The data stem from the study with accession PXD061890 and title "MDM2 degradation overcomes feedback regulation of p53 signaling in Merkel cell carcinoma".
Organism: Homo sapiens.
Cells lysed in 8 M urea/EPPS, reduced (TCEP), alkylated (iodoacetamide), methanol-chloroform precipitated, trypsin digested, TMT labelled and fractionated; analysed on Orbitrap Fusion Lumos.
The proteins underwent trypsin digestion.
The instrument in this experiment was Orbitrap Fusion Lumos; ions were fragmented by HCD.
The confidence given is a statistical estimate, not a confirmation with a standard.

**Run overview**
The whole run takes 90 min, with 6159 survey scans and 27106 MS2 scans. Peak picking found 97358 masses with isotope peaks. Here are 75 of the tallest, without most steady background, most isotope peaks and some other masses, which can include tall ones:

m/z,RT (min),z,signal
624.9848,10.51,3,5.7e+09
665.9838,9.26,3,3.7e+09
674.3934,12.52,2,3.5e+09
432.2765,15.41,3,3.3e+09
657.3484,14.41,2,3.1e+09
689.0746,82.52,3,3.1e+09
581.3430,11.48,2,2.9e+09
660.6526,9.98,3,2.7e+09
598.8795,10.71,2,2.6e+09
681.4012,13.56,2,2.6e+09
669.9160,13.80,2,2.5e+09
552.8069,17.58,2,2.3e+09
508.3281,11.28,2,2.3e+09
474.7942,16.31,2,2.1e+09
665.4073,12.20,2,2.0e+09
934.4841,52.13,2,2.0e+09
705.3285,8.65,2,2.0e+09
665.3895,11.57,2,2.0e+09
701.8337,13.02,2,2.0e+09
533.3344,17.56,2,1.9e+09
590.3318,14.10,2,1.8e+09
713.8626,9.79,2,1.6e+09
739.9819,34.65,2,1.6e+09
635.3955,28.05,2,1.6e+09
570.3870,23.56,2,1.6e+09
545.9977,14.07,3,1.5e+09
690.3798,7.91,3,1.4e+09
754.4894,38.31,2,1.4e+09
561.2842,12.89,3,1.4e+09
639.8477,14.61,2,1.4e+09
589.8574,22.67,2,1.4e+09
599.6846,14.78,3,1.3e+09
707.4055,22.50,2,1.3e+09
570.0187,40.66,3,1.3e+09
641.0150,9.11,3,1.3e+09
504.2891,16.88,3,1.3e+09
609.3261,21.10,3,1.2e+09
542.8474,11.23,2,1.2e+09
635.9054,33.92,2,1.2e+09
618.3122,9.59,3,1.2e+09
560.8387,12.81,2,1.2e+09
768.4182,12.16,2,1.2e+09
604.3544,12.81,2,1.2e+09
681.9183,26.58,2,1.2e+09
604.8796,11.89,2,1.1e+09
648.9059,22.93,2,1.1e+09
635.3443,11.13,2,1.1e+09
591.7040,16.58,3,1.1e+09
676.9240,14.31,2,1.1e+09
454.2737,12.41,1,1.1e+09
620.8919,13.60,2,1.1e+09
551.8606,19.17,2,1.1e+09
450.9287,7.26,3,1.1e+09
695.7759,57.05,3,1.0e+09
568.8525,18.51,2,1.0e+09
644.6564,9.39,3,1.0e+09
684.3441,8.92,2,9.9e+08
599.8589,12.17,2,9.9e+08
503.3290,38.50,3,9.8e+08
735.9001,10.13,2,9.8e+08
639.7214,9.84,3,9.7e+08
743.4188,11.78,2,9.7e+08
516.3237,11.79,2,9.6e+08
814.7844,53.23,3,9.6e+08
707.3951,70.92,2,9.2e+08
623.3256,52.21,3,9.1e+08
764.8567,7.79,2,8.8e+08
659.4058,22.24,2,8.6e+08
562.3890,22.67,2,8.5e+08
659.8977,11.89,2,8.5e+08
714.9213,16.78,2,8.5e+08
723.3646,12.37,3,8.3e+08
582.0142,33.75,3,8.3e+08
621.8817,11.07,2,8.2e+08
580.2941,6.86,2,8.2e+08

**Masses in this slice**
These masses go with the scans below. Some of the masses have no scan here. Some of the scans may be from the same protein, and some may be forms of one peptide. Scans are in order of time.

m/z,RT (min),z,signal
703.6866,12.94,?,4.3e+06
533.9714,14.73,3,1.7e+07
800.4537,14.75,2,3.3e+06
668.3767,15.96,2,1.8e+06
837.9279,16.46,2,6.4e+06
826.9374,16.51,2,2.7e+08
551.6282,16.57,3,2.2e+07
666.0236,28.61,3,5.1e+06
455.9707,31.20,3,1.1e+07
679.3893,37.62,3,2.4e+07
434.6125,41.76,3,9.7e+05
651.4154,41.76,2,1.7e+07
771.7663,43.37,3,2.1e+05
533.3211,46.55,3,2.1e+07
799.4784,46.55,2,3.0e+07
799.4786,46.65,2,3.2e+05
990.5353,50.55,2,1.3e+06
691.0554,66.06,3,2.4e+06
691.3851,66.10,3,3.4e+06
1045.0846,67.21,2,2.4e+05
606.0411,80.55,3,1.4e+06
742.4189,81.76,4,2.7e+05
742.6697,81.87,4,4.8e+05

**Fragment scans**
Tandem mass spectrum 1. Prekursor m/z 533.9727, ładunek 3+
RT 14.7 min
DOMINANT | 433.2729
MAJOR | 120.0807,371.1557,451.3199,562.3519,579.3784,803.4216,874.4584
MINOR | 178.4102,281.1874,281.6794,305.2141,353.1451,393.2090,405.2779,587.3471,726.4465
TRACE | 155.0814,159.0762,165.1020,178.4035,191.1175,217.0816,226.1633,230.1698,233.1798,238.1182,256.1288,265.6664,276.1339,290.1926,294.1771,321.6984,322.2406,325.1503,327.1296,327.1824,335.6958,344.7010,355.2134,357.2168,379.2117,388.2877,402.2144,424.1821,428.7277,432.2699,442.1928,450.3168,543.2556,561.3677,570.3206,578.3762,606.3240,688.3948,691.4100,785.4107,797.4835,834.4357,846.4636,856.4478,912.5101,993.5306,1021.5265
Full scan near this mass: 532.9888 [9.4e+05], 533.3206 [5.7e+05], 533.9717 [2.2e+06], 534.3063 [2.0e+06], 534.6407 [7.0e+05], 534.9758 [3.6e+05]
Putative peptide: [+304.2071]-QPGTDAFQK[+304.2071]
Assignment confidence: 99%
Source protein: MYND-type zinc finger-containing chromatin reader ZMYND8 (ZMYND8, Q9ULU4)
Ions assigned: immonium F at 120.0807 | internal PG at 155.0814 | internal GT at 159.0762 | internal TD at 217.0816 | y1(2+) at 226.1633 | internal PGT-H2O at 238.1182 | internal PGT at 256.1288 | internal FQ at 276.1339 | y2-NH3(2+) at 281.6794 | y2(2+) at 290.1926 | tag ion at 305.2141 | y3-NH3(2+) at 355.2134 | internal PGTD at 371.1557 | a1 at 405.2779 | b1 at 433.2729 | internal PGTDA at 442.1928 | y1 at 451.3199 | y2-H2O at 561.3677 | y2-NH3 at 562.3519 | b3-NH3 at 570.3206 | y2 at 579.3784 | b3 at 587.3471 | b4 at 688.3948 | y3 at 726.4465 | b5-H2O at 785.4107 | y4 at 797.4835 | b5 at 803.4216 | a6 at 846.4636 | b6-H2O at 856.4478 | b6 at 874.4584 | y5 at 912.5101 | a7 at 993.5306 | b7 at 1021.5265

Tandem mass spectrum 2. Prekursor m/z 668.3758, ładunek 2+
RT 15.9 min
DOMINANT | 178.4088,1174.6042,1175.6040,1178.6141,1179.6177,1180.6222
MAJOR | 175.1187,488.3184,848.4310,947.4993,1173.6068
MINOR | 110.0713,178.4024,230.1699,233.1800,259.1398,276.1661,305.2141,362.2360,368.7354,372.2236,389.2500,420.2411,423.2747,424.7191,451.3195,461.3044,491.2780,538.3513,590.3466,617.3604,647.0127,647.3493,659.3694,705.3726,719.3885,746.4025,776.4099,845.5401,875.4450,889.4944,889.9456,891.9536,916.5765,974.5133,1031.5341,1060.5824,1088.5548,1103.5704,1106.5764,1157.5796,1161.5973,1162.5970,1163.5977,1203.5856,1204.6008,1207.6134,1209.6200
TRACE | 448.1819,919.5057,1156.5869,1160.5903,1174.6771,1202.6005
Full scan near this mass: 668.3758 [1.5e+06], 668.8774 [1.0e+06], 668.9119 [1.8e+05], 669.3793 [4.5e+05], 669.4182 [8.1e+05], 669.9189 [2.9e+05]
Putative peptide: [+304.2071]-GVEEEVLTR
Assignment confidence: 99%
Source protein: Coiled-coil domain-containing protein 138 (CCDC138, Q96M89)
Ions assigned: y1 at 175.1187 | y2-NH3 at 259.1398 | y2 at 276.1661 | tag ion at 305.2141 | b1 at 362.2360 | y3-NH3 at 372.2236 | y3 at 389.2500 | b2 at 461.3044 | y4 at 488.3184 | b3 at 590.3466 | y5 at 617.3604 | prec-H2O(2+) at 659.3694 | b4 at 719.3885 | y6 at 746.4025 | b5 at 848.4310 | y7 at 875.4450 | a6 at 919.5057 | b6 at 947.4993 | y8 at 974.5133 | b7 at 1060.5824

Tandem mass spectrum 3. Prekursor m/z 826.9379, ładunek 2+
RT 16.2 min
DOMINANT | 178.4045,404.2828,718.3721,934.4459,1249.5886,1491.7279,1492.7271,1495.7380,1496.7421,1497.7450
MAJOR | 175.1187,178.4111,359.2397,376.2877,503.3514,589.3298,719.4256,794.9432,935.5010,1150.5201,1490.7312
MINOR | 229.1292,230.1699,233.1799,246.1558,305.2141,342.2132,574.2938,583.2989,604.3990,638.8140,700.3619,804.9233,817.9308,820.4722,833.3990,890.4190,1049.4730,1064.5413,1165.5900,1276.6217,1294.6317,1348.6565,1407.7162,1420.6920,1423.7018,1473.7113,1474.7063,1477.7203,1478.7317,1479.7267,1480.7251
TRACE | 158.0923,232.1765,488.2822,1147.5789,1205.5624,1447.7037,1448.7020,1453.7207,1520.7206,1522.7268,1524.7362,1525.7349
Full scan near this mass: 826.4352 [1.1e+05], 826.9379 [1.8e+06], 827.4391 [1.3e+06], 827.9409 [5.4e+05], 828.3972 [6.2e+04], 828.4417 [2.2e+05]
Putative peptide: [+304.2071]-VVTDTDETELAR
Assignment confidence: 99%
Source protein: Eukaryotic translation initiation factor 2 subunit 1 (EIF2S1, P05198)
Ions assigned: y1-NH3 at 158.0923 | y1 at 175.1187 | y2-NH3 at 229.1292 | y2 at 246.1558 | tag ion at 305.2141 | y3-NH3 at 342.2132 | y3 at 359.2397 | a1 at 376.2877 | b1 at 404.2828 | y4 at 488.2822 | b2 at 503.3514 | y5 at 589.3298 | b3 at 604.3990 | y6-H2O at 700.3619 | y6 at 718.3721 | b4 at 719.4256 | prec-H2O(2+) at 817.9308 | b5 at 820.4722 | y7 at 833.3990 | y8 at 934.4459 | b6 at 935.5010 | y9 at 1049.4730 | b7 at 1064.5413 | b8-H2O at 1147.5789 | y10 at 1150.5201 | b8 at 1165.5900 | y11 at 1249.5886 | b9-H2O at 1276.6217 | b9 at 1294.6317 | b10 at 1407.7162

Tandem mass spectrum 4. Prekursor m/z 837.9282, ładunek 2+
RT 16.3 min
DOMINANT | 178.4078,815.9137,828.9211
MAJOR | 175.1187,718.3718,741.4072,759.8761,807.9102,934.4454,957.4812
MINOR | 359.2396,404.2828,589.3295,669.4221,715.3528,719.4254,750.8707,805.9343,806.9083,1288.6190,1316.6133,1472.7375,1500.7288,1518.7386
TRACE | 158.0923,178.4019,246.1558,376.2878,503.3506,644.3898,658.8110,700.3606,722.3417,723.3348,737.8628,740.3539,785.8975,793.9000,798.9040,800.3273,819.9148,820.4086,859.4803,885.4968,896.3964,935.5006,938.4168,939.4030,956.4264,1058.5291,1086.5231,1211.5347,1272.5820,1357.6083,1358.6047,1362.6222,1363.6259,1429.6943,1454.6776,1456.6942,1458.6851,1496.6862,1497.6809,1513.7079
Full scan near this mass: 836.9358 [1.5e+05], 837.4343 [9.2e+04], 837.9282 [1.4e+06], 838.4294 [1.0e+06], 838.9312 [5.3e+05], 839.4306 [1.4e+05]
Compared with scan 3, this peptide measures about 21.98 Da heavier. Recurring here: that scan's b1, b2, y1, y2, y3, y5, y6 and y8. Shifted by that mass: scan 3's b4 to 741.4072, b6 to 957.4812, b7 to 1086.5231, b9 to 1316.6133, b10 to 1429.6943.
Putative peptide: [+304.2071]-VVTDTDETELAR plus a sodium ion in place of a proton (+21.982 Da), site not determined
Assignment confidence: 90%
Source protein: Eukaryotic translation initiation factor 2 subunit 1 (EIF2S1, P05198)
Ions assigned: y1-NH3 at 158.0923 | y1 at 175.1187 | y2 at 246.1558 | y3 at 359.2396 | a1 at 376.2878 | b1 at 404.2828 | b2 at 503.3506 | y5 at 589.3295 | y6-H2O at 700.3606 | y6 at 718.3718 | b4 at 741.4072 | prec-H2O(2+) at 828.9211 | y8 at 934.4454 | b6 at 957.4812 | a7 at 1058.5291 | b7 at 1086.5231 | a9 at 1288.6190 | b9 at 1316.6133 | b10 at 1429.6943 | a11 at 1472.7375 | b11 at 1500.7288

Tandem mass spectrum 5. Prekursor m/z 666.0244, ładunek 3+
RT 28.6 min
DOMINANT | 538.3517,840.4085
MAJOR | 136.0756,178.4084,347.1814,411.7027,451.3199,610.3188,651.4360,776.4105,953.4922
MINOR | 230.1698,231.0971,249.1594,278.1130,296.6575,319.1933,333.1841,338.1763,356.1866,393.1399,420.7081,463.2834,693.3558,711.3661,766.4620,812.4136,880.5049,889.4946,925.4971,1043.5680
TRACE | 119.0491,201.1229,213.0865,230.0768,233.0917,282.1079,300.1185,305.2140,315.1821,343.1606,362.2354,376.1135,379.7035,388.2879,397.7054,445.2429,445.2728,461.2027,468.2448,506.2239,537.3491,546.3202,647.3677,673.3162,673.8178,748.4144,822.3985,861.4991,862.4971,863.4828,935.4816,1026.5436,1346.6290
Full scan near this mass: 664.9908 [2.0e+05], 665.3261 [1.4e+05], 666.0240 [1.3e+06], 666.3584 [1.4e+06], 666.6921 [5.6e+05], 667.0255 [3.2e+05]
Putative peptide: [+304.2071]-GTM[+15.9949]TEIYNDLSK[+304.2071]
Assignment confidence: 99%
Source protein: MYND-type zinc finger-containing chromatin reader ZMYND8 (ZMYND8, Q9ULU4)
Ions assigned: immonium Y at 136.0756 | internal LS at 201.1229 | internal TE-H2O at 213.0865 | internal ND at 230.0768 | internal TE at 231.0971 | internal YN at 278.1130 | tag ion at 305.2140 | internal NDL at 343.1606 | b1 at 362.2354 | internal YND at 393.1399 | b2-H2O at 445.2728 | y1 at 451.3199 | b2 at 463.2834 | internal IYND at 506.2239 | y2 at 538.3517 | b3-CH4SO at 546.3202 | b3 at 610.3188 | b4-CH4SO at 647.3677 | y3 at 651.4360 | b4-H2O at 693.3558 | b4 at 711.3661 | y4 at 766.4620 | b5-CH4SO at 776.4105 | a5 at 812.4136 | b5-H2O at 822.3985 | b5 at 840.4085 | y5-H2O at 862.4971 | y5-NH3 at 863.4828 | y5 at 880.5049 | b6-CH4SO at 889.4946 | a6 at 925.4971 | b6-H2O at 935.4816 | b6 at 953.4922 | y6-NH3 at 1026.5436 | y6 at 1043.5680

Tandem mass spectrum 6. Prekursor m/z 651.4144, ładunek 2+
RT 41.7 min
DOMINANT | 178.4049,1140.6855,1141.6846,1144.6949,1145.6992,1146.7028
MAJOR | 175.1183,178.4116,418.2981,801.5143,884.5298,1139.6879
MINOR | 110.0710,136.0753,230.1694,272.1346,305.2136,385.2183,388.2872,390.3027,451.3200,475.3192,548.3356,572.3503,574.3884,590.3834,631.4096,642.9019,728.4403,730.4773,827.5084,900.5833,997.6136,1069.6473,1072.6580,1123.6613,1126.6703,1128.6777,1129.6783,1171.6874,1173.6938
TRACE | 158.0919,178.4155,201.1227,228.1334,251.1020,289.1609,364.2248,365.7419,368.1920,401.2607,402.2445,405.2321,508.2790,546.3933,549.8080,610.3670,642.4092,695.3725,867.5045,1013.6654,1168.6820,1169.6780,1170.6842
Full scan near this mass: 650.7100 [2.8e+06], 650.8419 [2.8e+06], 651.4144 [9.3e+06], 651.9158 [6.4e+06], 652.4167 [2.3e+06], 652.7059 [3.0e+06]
Putative peptide: [+304.2071]-IGVGVAVLNR
Assignment confidence: 99%
Source protein: Kelch-like ECH-associated protein 1 (KEAP1, Q14145)
Ions assigned: y1-NH3 at 158.0919 | y1 at 175.1183 | internal GVA at 228.1334 | y2-NH3 at 272.1346 | y2 at 289.1609 | tag ion at 305.2136 | y3-NH3 at 385.2183 | a1 at 390.3027 | y3 at 402.2445 | b1 at 418.2981 | b2 at 475.3192 | a3 at 546.3933 | y5 at 572.3503 | b3 at 574.3884 | b4 at 631.4096 | prec-H2O(2+) at 642.4092 | prec-NH3(2+) at 642.9019 | y7 at 728.4403 | b5 at 730.4773 | b6 at 801.5143 | y8 at 827.5084 | y9-NH3 at 867.5045 | y9 at 884.5298 | b7 at 900.5833 | b8 at 1013.6654

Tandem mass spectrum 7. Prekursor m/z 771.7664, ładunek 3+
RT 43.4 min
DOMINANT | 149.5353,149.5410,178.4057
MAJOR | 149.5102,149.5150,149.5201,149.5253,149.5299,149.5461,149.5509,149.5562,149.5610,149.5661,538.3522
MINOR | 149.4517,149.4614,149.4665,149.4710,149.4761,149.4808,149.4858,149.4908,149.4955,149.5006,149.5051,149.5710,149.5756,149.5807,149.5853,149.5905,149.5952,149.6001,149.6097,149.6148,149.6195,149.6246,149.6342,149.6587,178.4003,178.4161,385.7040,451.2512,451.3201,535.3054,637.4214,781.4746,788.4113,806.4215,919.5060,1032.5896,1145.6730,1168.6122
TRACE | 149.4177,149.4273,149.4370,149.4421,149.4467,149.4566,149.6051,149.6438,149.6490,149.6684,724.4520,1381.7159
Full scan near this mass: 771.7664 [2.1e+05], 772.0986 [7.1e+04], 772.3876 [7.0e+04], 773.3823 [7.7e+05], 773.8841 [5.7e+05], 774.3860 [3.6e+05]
Putative peptide: [+304.2071]-ETPSSILLGSN[+0.9840]QGSVSK[+304.2071]
Assignment confidence: 80%
Other contenders: [+304.2071]-ETPSSILLGSNQ[+0.9840]GSVSK[+304.2071] (10%); other (10%)
Same sequence; the site is what is uncertain.
Source protein: a variant or close relative of MYND-type zinc finger-containing chromatin reader ZMYND8 (ZMYND8, Q9ULU4)
Ions assigned for the leading candidate: y1 at 451.3201 | b2 at 535.3054 | y2 at 538.3522 | y3 at 637.4214 | y4 at 724.4520 | y5 at 781.4746 | b5-H2O at 788.4113 | b5 at 806.4215 | b6 at 919.5060 | b7 at 1032.5896 | b8 at 1145.6730 | y9 at 1168.6122

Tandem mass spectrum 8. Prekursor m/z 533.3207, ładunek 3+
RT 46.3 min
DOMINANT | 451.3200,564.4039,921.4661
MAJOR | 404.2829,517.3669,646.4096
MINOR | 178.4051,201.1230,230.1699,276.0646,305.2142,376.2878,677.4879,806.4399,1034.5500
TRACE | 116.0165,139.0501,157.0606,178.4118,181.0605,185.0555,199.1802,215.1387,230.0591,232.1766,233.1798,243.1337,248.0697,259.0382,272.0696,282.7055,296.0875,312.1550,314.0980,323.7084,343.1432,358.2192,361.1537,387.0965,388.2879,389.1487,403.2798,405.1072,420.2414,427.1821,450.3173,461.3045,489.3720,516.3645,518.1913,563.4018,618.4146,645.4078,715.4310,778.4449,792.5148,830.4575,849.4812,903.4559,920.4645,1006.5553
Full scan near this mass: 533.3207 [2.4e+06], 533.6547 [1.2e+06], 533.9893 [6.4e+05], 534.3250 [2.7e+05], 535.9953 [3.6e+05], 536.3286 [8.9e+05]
Putative peptide: [+304.2071]-VLEC[+57.0215]DIIK[+304.2071]
Assignment confidence: 99%
Source protein: RNA-binding protein 4 (RBM4, Q9BWF3) (or a close relative)
Ions assigned: internal LE-CO at 215.1387 | internal LE at 243.1337 | internal C[+57.0215]D-CO at 248.0697 | internal C[+57.0215]D at 276.0646 | y2(2+) at 282.7055 | tag ion at 305.2142 | a1 at 376.2878 | internal EC[+57.0215]D-H2O at 387.0965 | internal C[+57.0215]DI at 389.1487 | b1 at 404.2829 | internal EC[+57.0215]D at 405.1072 | y1 at 451.3200 | a2 at 489.3720 | b2 at 517.3669 | internal LEC[+57.0215]D at 518.1913 | y2 at 564.4039 | a3 at 618.4146 | b3 at 646.4096 | y3 at 677.4879 | a4 at 778.4449 | y4 at 792.5148 | b4 at 806.4399 | b5-H2O at 903.4559 | b5 at 921.4661 | a6 at 1006.5553 | b6 at 1034.5500

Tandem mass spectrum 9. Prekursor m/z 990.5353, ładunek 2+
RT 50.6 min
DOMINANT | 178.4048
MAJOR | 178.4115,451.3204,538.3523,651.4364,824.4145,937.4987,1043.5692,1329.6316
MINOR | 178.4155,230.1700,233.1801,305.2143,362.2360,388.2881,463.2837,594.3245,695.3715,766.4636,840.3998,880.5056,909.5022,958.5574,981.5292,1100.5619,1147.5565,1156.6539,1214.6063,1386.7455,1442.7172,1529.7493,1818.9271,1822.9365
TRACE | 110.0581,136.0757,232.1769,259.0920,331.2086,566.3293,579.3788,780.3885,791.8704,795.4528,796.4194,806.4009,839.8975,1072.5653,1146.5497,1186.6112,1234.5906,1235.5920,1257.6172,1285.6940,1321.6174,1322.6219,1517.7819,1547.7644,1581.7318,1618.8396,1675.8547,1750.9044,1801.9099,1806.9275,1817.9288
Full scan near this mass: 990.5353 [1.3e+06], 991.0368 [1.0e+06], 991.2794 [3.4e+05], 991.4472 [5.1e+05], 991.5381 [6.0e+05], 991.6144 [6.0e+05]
Against scan 5, this peptide measures about 16.00 Da lighter. Shared peaks include scan 5's b1, b2, y1, y2, y3, y4, y5 and y6. Moved by the same mass: scan 5's b3 to 594.3245, b4 to 695.3715, b5 to 824.4145, b6 to 937.4987.
Putative peptide: [+304.2071]-GTMTEIYNDLSK[+304.2071]
Assignment confidence: 99%
Source protein: MYND-type zinc finger-containing chromatin reader ZMYND8 (ZMYND8, Q9ULU4)
Ions assigned: immonium Y at 136.0757 | tag ion at 305.2143 | b1 at 362.2360 | y1 at 451.3204 | b2 at 463.2837 | y2 at 538.3523 | a3 at 566.3293 | b3 at 594.3245 | y3 at 651.4364 | b4 at 695.3715 | y4 at 766.4636 | a5 at 796.4194 | b5-H2O at 806.4009 | b5 at 824.4145 | y5 at 880.5056 | a6 at 909.5022 | b6 at 937.4987 | prec-H2O(2+) at 981.5292 | y6 at 1043.5692 | a7 at 1072.5653 | b7 at 1100.5619 | y7 at 1156.6539 | a8 at 1186.6112 | b8 at 1214.6063 | y8 at 1285.6940 | b9 at 1329.6316 | y9 at 1386.7455 | b10 at 1442.7172 | y10 at 1517.7819 | b11 at 1529.7493 | y11 at 1618.8396

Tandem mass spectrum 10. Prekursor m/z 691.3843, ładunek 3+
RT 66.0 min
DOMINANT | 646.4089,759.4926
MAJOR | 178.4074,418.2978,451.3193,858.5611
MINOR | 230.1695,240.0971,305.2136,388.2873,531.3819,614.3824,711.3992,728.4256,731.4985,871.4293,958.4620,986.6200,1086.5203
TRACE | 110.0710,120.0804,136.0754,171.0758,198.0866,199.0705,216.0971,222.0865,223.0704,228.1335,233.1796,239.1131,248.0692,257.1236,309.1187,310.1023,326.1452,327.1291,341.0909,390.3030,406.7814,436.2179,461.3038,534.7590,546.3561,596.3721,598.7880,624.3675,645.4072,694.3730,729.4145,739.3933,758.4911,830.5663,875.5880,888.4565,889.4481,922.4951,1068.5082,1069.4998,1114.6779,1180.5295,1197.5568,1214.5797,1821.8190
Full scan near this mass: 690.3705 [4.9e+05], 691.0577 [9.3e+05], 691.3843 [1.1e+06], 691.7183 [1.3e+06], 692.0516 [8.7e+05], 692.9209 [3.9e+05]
Putative peptide: no confident match

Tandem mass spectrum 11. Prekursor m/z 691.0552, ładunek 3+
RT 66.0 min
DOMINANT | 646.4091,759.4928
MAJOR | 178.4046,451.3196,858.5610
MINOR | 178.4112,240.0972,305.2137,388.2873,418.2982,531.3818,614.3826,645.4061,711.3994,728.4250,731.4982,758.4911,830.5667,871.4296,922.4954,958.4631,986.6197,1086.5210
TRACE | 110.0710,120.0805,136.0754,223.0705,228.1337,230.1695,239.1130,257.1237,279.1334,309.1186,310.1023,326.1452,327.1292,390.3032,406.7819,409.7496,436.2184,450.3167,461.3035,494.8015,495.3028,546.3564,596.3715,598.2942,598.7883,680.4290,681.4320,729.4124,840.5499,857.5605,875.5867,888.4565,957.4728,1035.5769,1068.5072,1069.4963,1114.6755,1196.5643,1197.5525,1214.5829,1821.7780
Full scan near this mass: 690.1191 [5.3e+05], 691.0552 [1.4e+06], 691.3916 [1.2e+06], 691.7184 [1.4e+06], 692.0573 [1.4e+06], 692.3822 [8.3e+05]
Putative peptide: [+304.2071]-LLDLVQQS[-18.0106]C[+57.0215]NYK[+304.2071]
Assignment confidence: 90%
Source protein: NHP2-like protein 1 (SNU13, P55769)
Ions assigned: immonium Y at 136.0754 | internal VQ at 228.1337 | internal QQ at 257.1237 | tag ion at 305.2137 | internal QQS[-18.0106] at 326.1452 | a1 at 390.3032 | b1 at 418.2982 | y4-NH3(2+) at 436.2184 | y1 at 451.3196 | b2 at 531.3818 | y2-H2O at 596.3715 | y7-H2O(2+) at 598.2942 | y7-NH3(2+) at 598.7883 | y2 at 614.3826 | b3 at 646.4091 | y3-NH3 at 711.3994 | y3 at 728.4250 | a4 at 731.4982 | b4 at 759.4928 | a5 at 830.5667 | b5-H2O at 840.5499 | b5 at 858.5610 | y4-NH3 at 871.4296 | y4 at 888.4565 | y5 at 957.4728 | b6 at 986.6197 | y6-NH3 at 1068.5072 | b7 at 1114.6755 | y7-NH3 at 1196.5643

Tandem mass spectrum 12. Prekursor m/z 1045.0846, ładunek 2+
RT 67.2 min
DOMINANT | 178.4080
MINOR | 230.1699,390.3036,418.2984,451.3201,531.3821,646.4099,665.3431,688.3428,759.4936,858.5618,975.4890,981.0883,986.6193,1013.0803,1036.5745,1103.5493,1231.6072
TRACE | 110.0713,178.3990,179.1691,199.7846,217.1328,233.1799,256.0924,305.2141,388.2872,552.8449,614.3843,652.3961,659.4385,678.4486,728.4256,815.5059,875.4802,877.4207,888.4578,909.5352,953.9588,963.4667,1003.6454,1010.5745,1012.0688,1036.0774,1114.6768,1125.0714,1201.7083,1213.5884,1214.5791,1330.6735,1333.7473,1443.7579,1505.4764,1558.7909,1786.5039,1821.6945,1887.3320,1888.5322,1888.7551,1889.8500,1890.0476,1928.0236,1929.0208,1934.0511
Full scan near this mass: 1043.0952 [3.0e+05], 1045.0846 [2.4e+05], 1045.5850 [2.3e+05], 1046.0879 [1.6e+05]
Relative to scan 11, the neutral mass is about 18.01 Da heavier. Recurring here: that scan's b4, b5, b6, b7, y1, y2, y3 and y4. Shifted by that mass: scan 11's y5 to 975.4890.
Putative peptide: [+304.2071]-LLDLVQQSC[+57.0215]NYK[+304.2071]
Assignment confidence: 99%
Source protein: NHP2-like protein 1 (SNU13, P55769)
Ions assigned: tag ion at 305.2141 | a1 at 390.3036 | b1 at 418.2984 | y1 at 451.3201 | b2 at 531.3821 | y2 at 614.3843 | b3 at 646.4099 | y3 at 728.4256 | b4 at 759.4936 | b5 at 858.5618 | y4 at 888.4578 | y5 at 975.4890 | b6 at 986.6193 | prec-H2O(2+) at 1036.0774 | prec-NH3(2+) at 1036.5745 | y6 at 1103.5493 | b7 at 1114.6768 | b8 at 1201.7083 | y7-H2O at 1213.5884 | y7-NH3 at 1214.5791 | y7 at 1231.6072 | y8 at 1330.6735 | y9 at 1443.7579 | y10 at 1558.7909
Further peaks fit a co-eluting peptide: [+304.2071]-SASDPIHTFDLYGSEVVTGTVSNK[+304.2071] [z=3] - y3 at 652.3961 | b4 at 665.3431 | b6 at 875.4802 | y6 at 909.5352 | y7 at 1010.5745

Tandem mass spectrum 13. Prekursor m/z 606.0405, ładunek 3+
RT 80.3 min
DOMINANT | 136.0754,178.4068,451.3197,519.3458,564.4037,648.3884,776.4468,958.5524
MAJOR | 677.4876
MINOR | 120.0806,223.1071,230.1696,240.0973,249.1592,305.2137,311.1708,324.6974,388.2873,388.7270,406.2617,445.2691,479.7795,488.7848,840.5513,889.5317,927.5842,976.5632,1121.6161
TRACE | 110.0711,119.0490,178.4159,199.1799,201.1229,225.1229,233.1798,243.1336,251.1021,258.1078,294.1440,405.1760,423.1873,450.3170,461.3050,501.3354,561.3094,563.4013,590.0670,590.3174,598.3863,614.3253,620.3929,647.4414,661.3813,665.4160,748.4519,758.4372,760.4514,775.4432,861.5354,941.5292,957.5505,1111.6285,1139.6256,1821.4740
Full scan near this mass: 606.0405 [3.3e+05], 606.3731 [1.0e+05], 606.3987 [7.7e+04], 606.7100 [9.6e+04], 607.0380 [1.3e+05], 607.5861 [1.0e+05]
Putative peptide: [+304.2071]-TIEQLSYLLK[+304.2071]
Assignment confidence: 99%
Source protein: MYND-type zinc finger-containing chromatin reader ZMYND8 (ZMYND8, Q9ULU4)
Ions assigned: immonium Y at 136.0754 | internal LS at 201.1229 | internal SY-CO at 223.1071 | internal IE-H2O at 225.1229 | internal EQ-H2O at 240.0973 | internal IE at 243.1336 | internal SY at 251.1021 | internal EQ at 258.1078 | tag ion at 305.2137 | b1 at 406.2617 | y1 at 451.3197 | b2-H2O at 501.3354 | b2 at 519.3458 | y2 at 564.4037 | a3 at 620.3929 | b3 at 648.3884 | y3 at 677.4876 | a4 at 748.4519 | b4-H2O at 758.4372 | b4 at 776.4468 | y4 at 840.5513 | a5 at 861.5354 | b5 at 889.5317 | y5 at 927.5842 | b6-H2O at 958.5524 | b6 at 976.5632 | a7 at 1111.6285 | b7-H2O at 1121.6161 | b7 at 1139.6256

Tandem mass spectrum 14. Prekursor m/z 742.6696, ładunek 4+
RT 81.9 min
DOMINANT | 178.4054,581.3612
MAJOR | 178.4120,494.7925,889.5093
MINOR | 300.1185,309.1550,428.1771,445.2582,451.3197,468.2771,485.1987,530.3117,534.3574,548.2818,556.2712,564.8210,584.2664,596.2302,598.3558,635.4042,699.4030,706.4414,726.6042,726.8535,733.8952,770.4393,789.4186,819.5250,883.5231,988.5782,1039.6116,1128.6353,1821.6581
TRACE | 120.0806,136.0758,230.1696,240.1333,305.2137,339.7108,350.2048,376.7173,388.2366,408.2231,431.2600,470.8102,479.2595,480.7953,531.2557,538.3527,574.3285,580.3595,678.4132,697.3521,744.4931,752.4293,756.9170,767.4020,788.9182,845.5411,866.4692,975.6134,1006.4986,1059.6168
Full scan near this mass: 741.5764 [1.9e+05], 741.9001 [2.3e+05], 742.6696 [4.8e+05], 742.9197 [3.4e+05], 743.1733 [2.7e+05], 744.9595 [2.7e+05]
Putative peptide: [+304.2071]-YLPPNVASLIQPSDQGVIATM[+15.9949]K[+304.2071] selected as M+1
Assignment confidence: 99%
Source protein: Jerky protein homolog-like (JRKL, Q9Y4A0)
Ions assigned: immonium Y at 136.0758 | internal PSD at 300.1185 | tag ion at 305.2137 | internal PPN at 309.1550 | y3(2+) at 350.2048 | y4-H2O(2+) at 376.7173 | internal PPNV at 408.2231 | internal QPSD at 428.1771 | y1 at 451.3197 | b1 at 468.2771 | internal PPNVA at 479.2595 | internal PSDQG at 485.1987 | y2-CH4SO at 534.3574 | b2 at 581.3612 | internal PSDQGV at 584.2664 | y2 at 598.3558 | y3-CH4SO at 635.4042 | b3 at 678.4132 | y3 at 699.4030 | y4-CH4SO at 706.4414 | y11(2+) at 733.8952 | y4-H2O at 752.4293 | y4 at 770.4393 | y12-H2O(2+) at 788.9182 | y12-NH3(2+) at 789.4186 | y5-CH4SO at 819.5250 | y5 at 883.5231 | b5 at 889.5093 | y7-CH4SO at 975.6134 | b6 at 988.5782 | y7 at 1039.6116 | b7 at 1059.6168 | b8-H2O at 1128.6353

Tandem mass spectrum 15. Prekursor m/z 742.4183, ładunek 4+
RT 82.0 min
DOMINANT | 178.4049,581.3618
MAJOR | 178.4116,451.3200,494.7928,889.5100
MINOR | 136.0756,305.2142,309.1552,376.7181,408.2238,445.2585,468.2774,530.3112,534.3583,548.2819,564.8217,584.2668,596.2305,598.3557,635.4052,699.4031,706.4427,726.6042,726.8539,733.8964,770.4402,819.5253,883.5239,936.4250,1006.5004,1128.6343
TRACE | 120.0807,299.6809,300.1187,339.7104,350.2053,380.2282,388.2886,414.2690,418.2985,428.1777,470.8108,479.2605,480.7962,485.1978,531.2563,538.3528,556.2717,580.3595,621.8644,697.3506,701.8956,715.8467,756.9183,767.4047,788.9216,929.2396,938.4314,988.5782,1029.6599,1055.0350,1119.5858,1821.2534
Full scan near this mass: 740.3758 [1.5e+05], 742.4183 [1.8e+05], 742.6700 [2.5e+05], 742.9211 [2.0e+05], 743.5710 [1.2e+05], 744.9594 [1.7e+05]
Putative peptide: [+304.2071]-YLPPNVASLIQPSDQGVIATM[+15.9949]K[+304.2071]
Assignment confidence: 90%
Source protein: Jerky protein homolog-like (JRKL, Q9Y4A0)
Ions assigned: immonium Y at 136.0756 | y2(2+) at 299.6809 | internal PSD at 300.1187 | tag ion at 305.2142 | internal PPN at 309.1552 | y3(2+) at 350.2053 | y4-H2O(2+) at 376.7181 | internal PPNV at 408.2238 | internal QPSD at 428.1777 | y1 at 451.3200 | b1 at 468.2774 | internal PPNVA at 479.2605 | internal PSDQG at 485.1978 | y2-CH4SO at 534.3583 | b2 at 581.3618 | internal PSDQGV at 584.2668 | y2 at 598.3557 | y3-CH4SO at 635.4052 | y3 at 699.4031 | y11-CH4SO(2+) at 701.8956 | y4-CH4SO at 706.4427 | y11(2+) at 733.8964 | y4 at 770.4402 | y12-H2O(2+) at 788.9216 | y5-CH4SO at 819.5253 | y5 at 883.5239 | b5 at 889.5100 | b6 at 988.5782 | b8-H2O at 1128.6343

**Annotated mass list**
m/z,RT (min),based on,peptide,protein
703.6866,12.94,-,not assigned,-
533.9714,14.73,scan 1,[+304.2071]-QPGTDAFQK[+304.2071],ZMYND8
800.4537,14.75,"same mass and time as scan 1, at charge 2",[+304.2071]-QPGTDAFQK[+304.2071],ZMYND8
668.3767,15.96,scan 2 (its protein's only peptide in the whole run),[+304.2071]-GVEEEVLTR,CCDC138 (rests on one peptide)
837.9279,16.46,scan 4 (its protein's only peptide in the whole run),"[+304.2071]-VVTDTDETELAR, carrying a sodium ion in place of a proton (+21.982 Da) at an undetermined site",EIF2S1 (rests on one peptide)
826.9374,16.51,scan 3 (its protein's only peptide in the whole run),[+304.2071]-VVTDTDETELAR,EIF2S1 (rests on one peptide)
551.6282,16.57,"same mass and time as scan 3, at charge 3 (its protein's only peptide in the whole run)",[+304.2071]-VVTDTDETELAR,EIF2S1 (rests on one peptide)
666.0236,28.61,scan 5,[+304.2071]-GTM[+15.9949]TEIYNDLSK[+304.2071],ZMYND8
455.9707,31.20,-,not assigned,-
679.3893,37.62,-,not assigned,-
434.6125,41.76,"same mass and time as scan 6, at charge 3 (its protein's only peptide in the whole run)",[+304.2071]-IGVGVAVLNR,KEAP1 (rests on one peptide)
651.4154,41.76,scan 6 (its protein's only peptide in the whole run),[+304.2071]-IGVGVAVLNR,KEAP1 (rests on one peptide)
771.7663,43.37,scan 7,[+304.2071]-ETPSSILLGSN[+0.9840]QGSVSK[+304.2071] (site uncertain),a variant or close relative of ZMYND8
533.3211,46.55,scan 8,[+304.2071]-VLEC[+57.0215]DIIK[+304.2071],RBM4 (or a close relative)
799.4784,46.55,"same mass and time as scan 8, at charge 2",[+304.2071]-VLEC[+57.0215]DIIK[+304.2071],RBM4 (or a close relative)
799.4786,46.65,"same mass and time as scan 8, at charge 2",[+304.2071]-VLEC[+57.0215]DIIK[+304.2071],RBM4 (or a close relative)
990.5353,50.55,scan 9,[+304.2071]-GTMTEIYNDLSK[+304.2071],ZMYND8
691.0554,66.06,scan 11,[+304.2071]-LLDLVQQS[-18.0106]C[+57.0215]NYK[+304.2071],SNU13
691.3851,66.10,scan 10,not assigned,-
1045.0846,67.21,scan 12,[+304.2071]-LLDLVQQSC[+57.0215]NYK[+304.2071],SNU13
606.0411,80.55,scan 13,[+304.2071]-TIEQLSYLLK[+304.2071],ZMYND8
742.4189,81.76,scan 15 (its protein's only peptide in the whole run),[+304.2071]-YLPPNVASLIQPSDQGVIATM[+15.9949]K[+304.2071],JRKL (rests on one peptide)
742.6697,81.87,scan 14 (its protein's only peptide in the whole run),[+304.2071]-YLPPNVASLIQPSDQGVIATM[+15.9949]K[+304.2071] selected as M+1,JRKL (rests on one peptide)

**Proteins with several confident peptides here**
- Scans 1, 5, 7, 9 and 13: 4 peptides of MYND-type zinc finger-containing chromatin reader ZMYND8 (ZMYND8, Q9ULU4) or of its close relatives.